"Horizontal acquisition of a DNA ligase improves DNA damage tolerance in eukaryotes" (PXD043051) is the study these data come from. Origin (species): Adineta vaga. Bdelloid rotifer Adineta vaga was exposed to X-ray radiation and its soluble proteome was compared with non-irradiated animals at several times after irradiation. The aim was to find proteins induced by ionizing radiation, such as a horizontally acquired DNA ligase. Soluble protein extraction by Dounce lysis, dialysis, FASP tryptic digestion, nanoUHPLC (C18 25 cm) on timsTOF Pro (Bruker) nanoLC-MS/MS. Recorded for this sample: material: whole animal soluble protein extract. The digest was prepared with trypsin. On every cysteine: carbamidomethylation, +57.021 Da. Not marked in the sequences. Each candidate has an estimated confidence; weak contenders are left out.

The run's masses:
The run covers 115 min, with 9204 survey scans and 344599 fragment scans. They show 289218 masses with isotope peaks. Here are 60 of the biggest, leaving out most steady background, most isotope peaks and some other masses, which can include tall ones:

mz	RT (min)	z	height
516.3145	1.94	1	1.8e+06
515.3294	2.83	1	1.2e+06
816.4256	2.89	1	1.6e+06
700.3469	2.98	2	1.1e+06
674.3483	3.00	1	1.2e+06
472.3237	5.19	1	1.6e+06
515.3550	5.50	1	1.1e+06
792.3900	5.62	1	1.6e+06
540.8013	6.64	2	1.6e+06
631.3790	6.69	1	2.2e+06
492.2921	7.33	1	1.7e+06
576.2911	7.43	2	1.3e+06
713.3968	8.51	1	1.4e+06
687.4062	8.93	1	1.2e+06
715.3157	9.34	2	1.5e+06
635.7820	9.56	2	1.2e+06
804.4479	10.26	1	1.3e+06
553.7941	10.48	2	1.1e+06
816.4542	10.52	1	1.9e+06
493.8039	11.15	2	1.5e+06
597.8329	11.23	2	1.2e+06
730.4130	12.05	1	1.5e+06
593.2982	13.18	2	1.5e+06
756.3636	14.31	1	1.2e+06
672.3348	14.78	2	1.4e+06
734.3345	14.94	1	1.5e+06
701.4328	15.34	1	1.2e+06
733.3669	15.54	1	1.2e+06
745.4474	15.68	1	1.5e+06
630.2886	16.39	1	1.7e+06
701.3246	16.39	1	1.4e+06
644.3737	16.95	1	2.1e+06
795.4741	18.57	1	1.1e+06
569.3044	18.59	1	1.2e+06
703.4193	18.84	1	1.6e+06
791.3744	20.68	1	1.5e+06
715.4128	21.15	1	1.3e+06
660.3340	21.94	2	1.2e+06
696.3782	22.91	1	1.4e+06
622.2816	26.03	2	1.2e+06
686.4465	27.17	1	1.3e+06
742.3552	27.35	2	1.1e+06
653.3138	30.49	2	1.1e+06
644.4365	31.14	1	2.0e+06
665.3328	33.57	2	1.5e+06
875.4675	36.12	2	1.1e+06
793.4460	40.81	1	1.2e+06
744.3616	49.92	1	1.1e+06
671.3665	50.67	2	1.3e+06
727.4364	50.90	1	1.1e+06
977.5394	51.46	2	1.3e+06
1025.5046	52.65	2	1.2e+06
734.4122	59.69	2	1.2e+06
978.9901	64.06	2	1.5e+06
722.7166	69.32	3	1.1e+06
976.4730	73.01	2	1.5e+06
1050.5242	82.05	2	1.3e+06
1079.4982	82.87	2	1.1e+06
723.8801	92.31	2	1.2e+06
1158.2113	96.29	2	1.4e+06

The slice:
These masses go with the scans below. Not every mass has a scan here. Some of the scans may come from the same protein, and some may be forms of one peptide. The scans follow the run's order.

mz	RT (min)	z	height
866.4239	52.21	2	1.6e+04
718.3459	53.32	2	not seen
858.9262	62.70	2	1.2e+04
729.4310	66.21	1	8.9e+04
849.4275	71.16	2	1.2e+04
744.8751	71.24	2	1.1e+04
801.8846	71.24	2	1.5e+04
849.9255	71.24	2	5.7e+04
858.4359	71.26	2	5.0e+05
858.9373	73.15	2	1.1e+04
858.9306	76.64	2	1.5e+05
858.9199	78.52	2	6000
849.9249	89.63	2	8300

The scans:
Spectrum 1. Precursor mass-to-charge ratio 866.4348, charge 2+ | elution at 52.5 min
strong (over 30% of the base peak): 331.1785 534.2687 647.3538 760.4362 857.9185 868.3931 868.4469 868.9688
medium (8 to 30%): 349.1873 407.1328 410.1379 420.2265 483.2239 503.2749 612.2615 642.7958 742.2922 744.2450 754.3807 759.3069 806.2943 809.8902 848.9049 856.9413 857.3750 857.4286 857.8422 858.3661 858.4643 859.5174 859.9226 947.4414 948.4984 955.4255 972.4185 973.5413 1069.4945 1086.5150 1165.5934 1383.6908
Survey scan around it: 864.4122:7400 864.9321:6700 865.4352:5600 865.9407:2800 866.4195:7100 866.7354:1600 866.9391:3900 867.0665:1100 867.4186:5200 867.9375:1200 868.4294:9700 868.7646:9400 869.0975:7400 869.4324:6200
Matched peaks: 647.3538 (y5); 534.2687 (y4); 760.4362 (y6); 331.1785 (y2-H2O); 857.9185 (precursor-NH3²⁺); 483.2239 (b5-H2O); 349.1873 (y2); 420.2265 (y3); 809.8902 (y14²⁺); 973.5413 (y8); 612.2615 (b6-H2O); 742.2922 (b7-NH3); 857.4286 (precursor-H2O²⁺); 859.5174 (y7); 759.3069 (b7); 1383.6908 (b13); 972.4185 (b9)
Proposed peptide: LNGTDEENVILNAW[+15.9949]K
Posterior probability: 65%
Could also be: nothing close

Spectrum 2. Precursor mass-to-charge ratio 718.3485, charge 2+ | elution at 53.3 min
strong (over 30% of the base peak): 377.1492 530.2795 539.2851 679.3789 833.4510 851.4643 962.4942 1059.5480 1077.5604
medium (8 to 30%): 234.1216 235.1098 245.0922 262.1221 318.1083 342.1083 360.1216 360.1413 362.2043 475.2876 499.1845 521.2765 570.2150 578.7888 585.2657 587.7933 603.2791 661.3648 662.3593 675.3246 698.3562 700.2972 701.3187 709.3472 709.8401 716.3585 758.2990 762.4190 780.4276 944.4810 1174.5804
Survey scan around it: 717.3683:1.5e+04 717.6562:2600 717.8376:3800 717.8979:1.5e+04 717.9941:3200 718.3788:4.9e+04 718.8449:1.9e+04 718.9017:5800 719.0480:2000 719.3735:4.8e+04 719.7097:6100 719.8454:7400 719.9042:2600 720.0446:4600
Matched peaks: 1059.5480 (y10); 530.2795 (y10²⁺); 377.1492 (b3); 679.3789 (y6); 833.4510 (y8-H2O); 962.4942 (y9); 851.4643 (y8); 780.4276 (y7); 1174.5804 (y11); 234.1216 (a2); 762.4190 (y7-H2O); 662.3593 (y6-NH3); 709.3472 (precursor-H2O²⁺); 709.8401 (precursor-NH3²⁺); 245.0922 (b2-NH3); 360.1216 (b3-NH3); 585.2657 (internal PE[-18.0106]ATGF); 587.7933 (y11²⁺); 262.1221 (b2); 521.2765 (y10-H2O²⁺); 944.4810 (y9-H2O); 661.3648 (y6-H2O); 362.2043 (y3); 578.7888 (y11-H2O²⁺); 475.2876 (y4)
Proposed peptide: NFDPE[-18.0106]ATGFINTK
Posterior probability: 50%
Could also be: NFDPEAT[-18.0106]GFINTK, probability 40%
The doubt is over which residue is modified.

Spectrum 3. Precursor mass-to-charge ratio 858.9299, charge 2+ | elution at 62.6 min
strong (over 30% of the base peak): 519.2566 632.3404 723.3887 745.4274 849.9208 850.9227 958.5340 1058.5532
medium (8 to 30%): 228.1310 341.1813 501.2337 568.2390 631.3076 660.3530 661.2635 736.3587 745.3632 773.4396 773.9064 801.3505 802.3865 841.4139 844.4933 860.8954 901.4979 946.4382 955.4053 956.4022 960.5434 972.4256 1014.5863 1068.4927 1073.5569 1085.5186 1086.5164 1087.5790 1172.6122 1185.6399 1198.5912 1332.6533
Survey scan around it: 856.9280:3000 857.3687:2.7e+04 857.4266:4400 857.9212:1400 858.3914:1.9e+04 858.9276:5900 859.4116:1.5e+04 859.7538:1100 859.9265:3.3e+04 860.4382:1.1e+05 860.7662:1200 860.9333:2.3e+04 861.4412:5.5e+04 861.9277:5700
Matched peaks: 632.3404 (y5); 519.2566 (y4); 745.4274 (y6); 849.9208 (precursor-H2O²⁺); 958.5340 (y8); 802.3865 (y14²⁺); 844.4933 (y7); 501.2337 (b5); 745.3632 (y13²⁺); 972.4256 (b9); 1087.5790 (y9); 736.3587 (y13-H2O²⁺); 1086.5164 (b10 13C); 1198.5912 (b11); 1068.4927 (b10-NH3); 228.1310 (b2); 1085.5186 (b10); 955.4053 (b9-NH3)
Proposed peptide: LNGTDEENVILN[+0.9840]AWK
Posterior probability: 85%
Could also be: nothing close

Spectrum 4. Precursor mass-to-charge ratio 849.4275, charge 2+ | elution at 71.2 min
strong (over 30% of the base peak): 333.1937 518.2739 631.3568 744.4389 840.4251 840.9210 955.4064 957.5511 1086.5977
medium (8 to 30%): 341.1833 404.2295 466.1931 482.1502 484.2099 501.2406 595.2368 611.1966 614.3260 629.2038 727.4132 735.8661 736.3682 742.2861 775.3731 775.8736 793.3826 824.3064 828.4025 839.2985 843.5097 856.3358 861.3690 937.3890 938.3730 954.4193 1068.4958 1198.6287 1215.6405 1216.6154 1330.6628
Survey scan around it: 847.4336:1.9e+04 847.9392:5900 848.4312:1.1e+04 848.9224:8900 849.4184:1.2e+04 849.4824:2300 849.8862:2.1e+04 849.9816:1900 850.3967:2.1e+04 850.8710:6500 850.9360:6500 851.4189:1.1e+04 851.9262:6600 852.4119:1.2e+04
Matched peaks: 631.3568 (y5); 744.4389 (y6); 840.9210 (precursor-NH3²⁺); 518.2739 (y4); 957.5511 (y8); 1086.5977 (y9); 840.4251 (precursor-H2O²⁺); 333.1937 (y2); 843.5097 (y7); 404.2295 (y3); 1215.6405 (y10); 937.3890 (b9-NH3); 727.4132 (y6-NH3); 614.3260 (y5-NH3); 736.3682 (y13²⁺ 13C); 954.4193 (b9); 466.1931 (b5-NH3); 595.2368 (b6-NH3); 735.8661 (y13²⁺); 1330.6628 (y11); 501.2406 (y4-NH3)
Proposed peptide: LNGT[-18.0106]DEENVILNAWK
Posterior probability: 85%
Could also be: nothing close

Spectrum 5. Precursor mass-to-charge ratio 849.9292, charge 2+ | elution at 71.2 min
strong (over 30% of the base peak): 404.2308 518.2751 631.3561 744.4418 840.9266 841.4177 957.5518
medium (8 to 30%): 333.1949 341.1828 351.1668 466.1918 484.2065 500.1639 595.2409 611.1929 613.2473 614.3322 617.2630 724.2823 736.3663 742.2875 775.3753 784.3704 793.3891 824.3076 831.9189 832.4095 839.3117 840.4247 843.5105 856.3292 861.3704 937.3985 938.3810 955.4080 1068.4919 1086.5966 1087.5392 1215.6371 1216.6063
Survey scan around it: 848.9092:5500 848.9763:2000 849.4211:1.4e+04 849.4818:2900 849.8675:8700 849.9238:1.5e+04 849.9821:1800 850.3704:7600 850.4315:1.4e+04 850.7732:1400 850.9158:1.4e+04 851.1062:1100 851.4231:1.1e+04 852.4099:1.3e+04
Against scan 4, this peptide measures about 1.00 Da heavier. The peaks in common include that scan's y3, y4, y5, y6, y7, y8, y9 and y10. Shifted by that mass: that scan's b9 to 955.4080.
Matched peaks: 744.4418 (y6); 631.3561 (y5); 840.9266 (precursor-H2O²⁺); 518.2751 (y4); 957.5518 (y8); 841.4177 (precursor-NH3²⁺); 404.2308 (y3); 484.2065 (b5); 955.4080 (b9); 843.5105 (y7); 1086.5966 (y9); 742.2875 (b7); 333.1949 (y2); 937.3985 (b9-H2O); 614.3322 (y5-NH3); 595.2409 (b6-H2O); 856.3292 (b8); 613.2473 (b6); 1215.6371 (y10); 1068.4919 (b10); 736.3663 (y13-NH3²⁺); 793.3891 (y14²⁺); 466.1918 (b5-H2O); 938.3810 (b9-NH3); 839.3117 (b8-NH3); 724.2823 (b7-H2O); 784.3704 (y14-H2O²⁺); 351.1668 (b4-H2O)
Proposed peptide: LN[-17.0265]GTDEENVILNAWK
Posterior probability: 70%
Could also be: nothing close

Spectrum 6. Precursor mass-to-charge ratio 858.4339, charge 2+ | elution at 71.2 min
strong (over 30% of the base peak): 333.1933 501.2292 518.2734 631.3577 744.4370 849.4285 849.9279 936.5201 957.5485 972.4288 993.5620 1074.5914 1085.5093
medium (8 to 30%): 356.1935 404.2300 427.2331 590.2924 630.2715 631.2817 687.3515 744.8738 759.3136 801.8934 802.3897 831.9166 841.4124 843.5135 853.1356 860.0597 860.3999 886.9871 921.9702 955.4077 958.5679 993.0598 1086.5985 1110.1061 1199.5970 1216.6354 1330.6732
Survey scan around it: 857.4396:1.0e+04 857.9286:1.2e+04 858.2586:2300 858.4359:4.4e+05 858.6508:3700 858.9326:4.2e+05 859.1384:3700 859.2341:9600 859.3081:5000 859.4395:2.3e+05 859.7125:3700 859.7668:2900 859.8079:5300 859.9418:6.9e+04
Against scan 3, the neutral mass is about 0.99 Da lighter. The peaks in common include that scan's b5, b9 and b10. Moved by the same mass: that scan's y4 to 518.2734, y5 to 631.3577, y6 to 744.4370, y7 to 843.5135, y8 to 957.5485.
Matched peaks: 631.3577 (y5); 849.9279 (precursor-NH3²⁺); 518.2734 (y4); 744.4370 (y6); 849.4285 (precursor-H2O²⁺); 957.5485 (y8); 501.2292 (b5); 333.1933 (y2); 972.4288 (b9); 1085.5093 (b10); 744.8738 (y13²⁺); 843.5135 (y7); 955.4077 (b9-NH3); 1086.5985 (y9); 802.3897 (y14²⁺ 13C); 801.8934 (y14²⁺); 630.2715 (b6); 404.2300 (y3); 759.3136 (b7); 1330.6732 (y11)
Proposed peptide: LNGTDEENVILNAWK
Posterior probability: 99%
Could also be: nothing close

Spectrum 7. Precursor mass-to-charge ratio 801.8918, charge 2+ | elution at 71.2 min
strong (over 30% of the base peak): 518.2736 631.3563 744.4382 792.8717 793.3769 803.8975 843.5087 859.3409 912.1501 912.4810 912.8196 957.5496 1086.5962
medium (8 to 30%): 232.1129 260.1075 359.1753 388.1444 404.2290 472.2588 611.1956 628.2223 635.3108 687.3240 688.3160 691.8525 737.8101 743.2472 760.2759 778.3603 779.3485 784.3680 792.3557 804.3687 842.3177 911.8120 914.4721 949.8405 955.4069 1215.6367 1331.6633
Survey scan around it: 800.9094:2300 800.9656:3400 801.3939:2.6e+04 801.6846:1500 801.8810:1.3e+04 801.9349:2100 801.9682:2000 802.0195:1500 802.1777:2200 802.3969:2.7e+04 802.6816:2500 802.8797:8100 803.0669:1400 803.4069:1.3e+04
Against scan 6, this peptide measures about 113.08 Da lighter. The two peak together, so the shorter may have broken off the longer in the ion source. Shared peaks include scan 6's y3, y4, y5, y6, y7, y8 and y9. Shifted by that mass: scan 6's b5 to 388.1444 (b4 here), b9 to 859.3409 (b8 here).
Matched peaks: 744.4382 (y6); 631.3563 (y5); 793.3769 (precursor-NH3²⁺); 518.2736 (y4); 957.5496 (y8); 843.5087 (y7); 1086.5962 (y9); 859.3409 (b8); 404.2290 (y3); 842.3177 (b8-NH3); 760.2759 (b7); 743.2472 (b7-NH3); 1215.6367 (y10); 628.2223 (b6-H2O); 955.4069 (b9-NH3); 388.1444 (b4)
Proposed peptide: NGTDEENVILNAWK
Posterior probability: 99%
Could also be: nothing close

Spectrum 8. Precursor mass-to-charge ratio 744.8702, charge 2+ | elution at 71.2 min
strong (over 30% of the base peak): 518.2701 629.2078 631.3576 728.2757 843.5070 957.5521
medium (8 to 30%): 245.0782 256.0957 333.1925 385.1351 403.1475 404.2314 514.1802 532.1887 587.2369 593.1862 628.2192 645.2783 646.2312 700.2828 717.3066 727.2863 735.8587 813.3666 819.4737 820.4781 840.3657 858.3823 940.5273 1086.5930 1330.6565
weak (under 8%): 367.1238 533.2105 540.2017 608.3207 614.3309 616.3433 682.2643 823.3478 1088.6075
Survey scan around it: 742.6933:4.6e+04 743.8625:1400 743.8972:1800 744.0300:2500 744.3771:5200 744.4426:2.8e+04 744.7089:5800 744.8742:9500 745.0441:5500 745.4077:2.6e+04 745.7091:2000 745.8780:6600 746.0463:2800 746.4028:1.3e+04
Relative to scan 7, the neutral mass is about 114.04 Da lighter. The two peak together, so the shorter may have broken off the longer in the ion source. Recurring here: scan 7's y3, y4, y5, y7, y8 and y9. Shifted by that mass: scan 7's b7 to 646.2312 (b6 here).
Matched peaks: 631.3576 (y5); 843.5070 (y7); 957.5521 (y8); 518.2701 (y4); 629.2078 (b6-NH3); 728.2757 (b7-NH3); 1086.5930 (y9); 735.8587 (precursor-H2O²⁺); 646.2312 (b6); 532.1887 (b5); 333.1925 (y2); 404.2314 (y3); 727.2863 (b7-H2O); 385.1351 (b4-H2O); 858.3823 (b8); 245.0782 (internal DE); 1330.6565 (y11); 403.1475 (b4); 940.5273 (y8-NH3); 840.3657 (b8-H2O); 514.1802 (b5-H2O); 628.2192 (b6-H2O); 256.0957 (b3-H2O); 614.3309 (y5-NH3); 608.3207 (y10²⁺)
Proposed peptide: GTDEENVILNAWK
Posterior probability: 99%
Could also be: nothing close

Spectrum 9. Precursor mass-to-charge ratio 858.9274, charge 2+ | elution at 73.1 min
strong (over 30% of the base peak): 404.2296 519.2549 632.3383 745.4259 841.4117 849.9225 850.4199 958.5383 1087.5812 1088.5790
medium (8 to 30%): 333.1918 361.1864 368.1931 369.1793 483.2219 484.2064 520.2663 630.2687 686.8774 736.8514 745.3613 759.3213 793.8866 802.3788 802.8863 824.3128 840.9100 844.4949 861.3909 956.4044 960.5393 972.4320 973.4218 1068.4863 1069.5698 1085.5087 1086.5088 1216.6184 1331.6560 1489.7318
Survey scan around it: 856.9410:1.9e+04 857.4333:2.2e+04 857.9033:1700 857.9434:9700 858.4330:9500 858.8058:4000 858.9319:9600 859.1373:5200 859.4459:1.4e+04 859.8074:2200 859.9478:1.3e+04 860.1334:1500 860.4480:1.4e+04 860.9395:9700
The same precursor as scan 3, but 10 min later. The peaks in common include scan 3's y4, y5, y6, y7, y8, y9, y13²⁺ and y14²⁺.
Matched peaks: 745.4259 (y6); 632.3383 (y5); 850.4199 (precursor-NH3²⁺); 519.2549 (y4); 849.9225 (precursor-H2O²⁺); 404.2296 (y3); 1088.5790 (y9 13C); 958.5383 (y8); 1087.5812 (y9); 1216.6184 (y10); 759.3213 (b7); 802.8863 (y14²⁺ 13C); 972.4320 (b9); 333.1918 (y2); 1086.5088 (b10 13C); 844.4949 (y7); 630.2687 (b6); 369.1793 (b4-NH3); 736.8514 (y13-NH3²⁺); 1085.5087 (b10); 802.3788 (y14²⁺); 483.2219 (b5-H2O); 1331.6560 (y11); 745.3613 (y13²⁺); 1489.7318 (y13); 1068.4863 (b10-NH3); 1069.5698 (y9-H2O); 368.1931 (b4-H2O); 484.2064 (b5-NH3)
Proposed peptide: LNGTDEENVILN[+0.9840]AWK
Posterior probability: 99%
Could also be: nothing close

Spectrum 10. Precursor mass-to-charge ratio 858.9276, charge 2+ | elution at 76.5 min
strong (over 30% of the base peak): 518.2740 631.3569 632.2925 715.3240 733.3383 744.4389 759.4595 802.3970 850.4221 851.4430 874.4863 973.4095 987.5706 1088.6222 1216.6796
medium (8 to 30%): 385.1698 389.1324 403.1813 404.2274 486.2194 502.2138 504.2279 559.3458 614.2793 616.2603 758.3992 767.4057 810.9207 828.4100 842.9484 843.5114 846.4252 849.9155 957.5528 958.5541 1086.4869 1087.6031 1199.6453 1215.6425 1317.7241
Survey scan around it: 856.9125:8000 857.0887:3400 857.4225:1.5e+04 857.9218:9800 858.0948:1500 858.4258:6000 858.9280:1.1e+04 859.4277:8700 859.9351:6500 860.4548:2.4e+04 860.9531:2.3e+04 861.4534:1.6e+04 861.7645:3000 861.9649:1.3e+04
Against scan 6, the neutral mass is about 0.99 Da heavier. The peaks in common include scan 6's y3, y4, y5, y6, y7 and y8. Shifted by that mass, divided by the ion's charge: scan 6's b5 to 502.2138, b9 to 973.4095, b10 to 1086.4869, y14²⁺ to 802.3970.
Matched peaks: 631.3569 (y5); 744.4389 (y6); 518.2740 (y4); 850.4221 (precursor-NH3²⁺); 802.3970 (y14²⁺); 973.4095 (b9); 843.5114 (y7); 1086.4869 (b10); 958.5541 (y8 13C); 502.2138 (b5); 389.1324 (internal N[+0.9840]GTD); 957.5528 (y8); 404.2274 (y3); 1215.6425 (y10); 849.9155 (precursor-H2O²⁺)
Proposed peptide: LN[+0.9840]GTDEENVILNAWK
Posterior probability: 95%
Could also be: nothing close

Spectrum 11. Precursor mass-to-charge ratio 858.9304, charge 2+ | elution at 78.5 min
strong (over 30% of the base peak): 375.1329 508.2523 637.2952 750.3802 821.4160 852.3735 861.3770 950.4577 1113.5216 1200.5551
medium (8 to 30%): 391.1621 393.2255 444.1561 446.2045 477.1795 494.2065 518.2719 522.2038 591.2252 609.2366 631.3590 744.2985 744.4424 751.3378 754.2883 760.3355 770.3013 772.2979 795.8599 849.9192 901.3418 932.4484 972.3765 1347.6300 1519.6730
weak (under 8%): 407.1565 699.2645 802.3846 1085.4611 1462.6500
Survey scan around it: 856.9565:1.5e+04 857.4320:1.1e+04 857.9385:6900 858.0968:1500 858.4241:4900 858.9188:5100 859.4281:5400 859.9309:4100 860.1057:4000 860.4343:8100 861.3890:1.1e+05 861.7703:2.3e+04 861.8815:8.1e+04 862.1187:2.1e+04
Same precursor as scan 10, but 2 min later. Shared peaks include that scan's y4, y5, y6 and y14²⁺.
Matched peaks: 631.3590 (y5); 744.4424 (y6); 518.2719 (y4); 849.9192 (precursor-H2O²⁺); 802.3846 (y14²⁺)
Proposed peptide: LN[+0.9840]GTDEENVILNAWK
Posterior probability: 70%
Could also be: LNGTDEEN[+0.9840]VILNAWK, probability 5%
The doubt is over which residue is modified.

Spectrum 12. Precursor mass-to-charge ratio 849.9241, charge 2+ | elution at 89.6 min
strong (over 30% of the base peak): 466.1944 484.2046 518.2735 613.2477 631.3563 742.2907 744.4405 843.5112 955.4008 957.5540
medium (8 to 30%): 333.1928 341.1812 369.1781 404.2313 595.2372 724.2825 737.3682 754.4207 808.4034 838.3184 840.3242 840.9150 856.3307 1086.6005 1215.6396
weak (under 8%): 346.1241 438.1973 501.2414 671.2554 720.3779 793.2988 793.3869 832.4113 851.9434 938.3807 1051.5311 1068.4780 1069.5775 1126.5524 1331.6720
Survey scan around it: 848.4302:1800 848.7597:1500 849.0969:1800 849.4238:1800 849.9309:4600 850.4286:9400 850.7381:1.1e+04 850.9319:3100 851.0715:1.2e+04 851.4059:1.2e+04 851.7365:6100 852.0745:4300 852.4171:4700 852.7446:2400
Against scan 6, this peptide measures about 17.02 Da lighter. Shared peaks include that scan's y2, y3, y4, y5, y6, y7, y8 and y9. Moved by the same mass: scan 6's b5 to 484.2046, b6 to 613.2477, b7 to 742.2907, b9 to 955.4008, b10 to 1068.4780.
Matched peaks: 744.4405 (y6); 631.3563 (y5); 955.4008 (b9); 518.2735 (y4); 957.5540 (y8); 466.1944 (b5-H2O); 484.2046 (b5); 613.2477 (b6); 742.2907 (b7); 843.5112 (y7); 1086.6005 (y9); 856.3307 (b8); 333.1928 (y2); 724.2825 (b7-H2O); 595.2372 (b6-H2O); 369.1781 (b4); 1215.6396 (y10); 838.3184 (b8-H2O); 840.9150 (precursor-H2O²⁺); 404.2313 (y3); 341.1812 (a4); 1068.4780 (b10); 938.3807 (b9-NH3); 501.2414 (y4-NH3); 1069.5775 (y9-NH3); 793.3869 (y14²⁺); 346.1241 (internal TDE)
Proposed peptide: LN[-17.0265]GTDEENVILNAWK
Posterior probability: 70%
Could also be: nothing close

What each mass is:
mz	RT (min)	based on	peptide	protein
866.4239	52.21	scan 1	LNGTDEENVILNAW[+15.9949]K (uncertain)	EF-hand domain-containing protein (A0A814N1D9), if the peptide is right
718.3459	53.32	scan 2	NFDPE[-18.0106]ATGFINTK (site uncertain)	EF-hand domain-containing protein (A0A814N1D9)
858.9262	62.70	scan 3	LNGTDEENVILN[+0.9840]AWK	EF-hand domain-containing protein (A0A814N1D9)
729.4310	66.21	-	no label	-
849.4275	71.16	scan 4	LNGT[-18.0106]DEENVILNAWK	EF-hand domain-containing protein (A0A814N1D9)
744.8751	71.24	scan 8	GTDEENVILNAWK	EF-hand domain-containing protein (A0A814N1D9)
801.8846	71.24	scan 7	NGTDEENVILNAWK	EF-hand domain-containing protein (A0A814N1D9)
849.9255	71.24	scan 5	LN[-17.0265]GTDEENVILNAWK (uncertain)	EF-hand domain-containing protein (A0A814N1D9), if the peptide is right
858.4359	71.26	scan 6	LNGTDEENVILNAWK	EF-hand domain-containing protein (A0A814N1D9)
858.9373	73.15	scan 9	LNGTDEENVILN[+0.9840]AWK	EF-hand domain-containing protein (A0A814N1D9)
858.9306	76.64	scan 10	LN[+0.9840]GTDEENVILNAWK	EF-hand domain-containing protein (A0A814N1D9)
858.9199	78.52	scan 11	LN[+0.9840]GTDEENVILNAWK (uncertain)	EF-hand domain-containing protein (A0A814N1D9), if the peptide is right
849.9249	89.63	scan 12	LN[-17.0265]GTDEENVILNAWK (uncertain)	EF-hand domain-containing protein (A0A814N1D9), if the peptide is right

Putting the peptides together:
- Scans 2, 3, 4, 6, 7, 8, 9 and 10: 4 peptides of EF-hand domain-containing protein (BJG266_LOCUS18915, A0A814N1D9, Adineta steineri). These scans cover residues 89-116 of its 168 residues. Scans 1, 5, 11 and 12 may belong here too.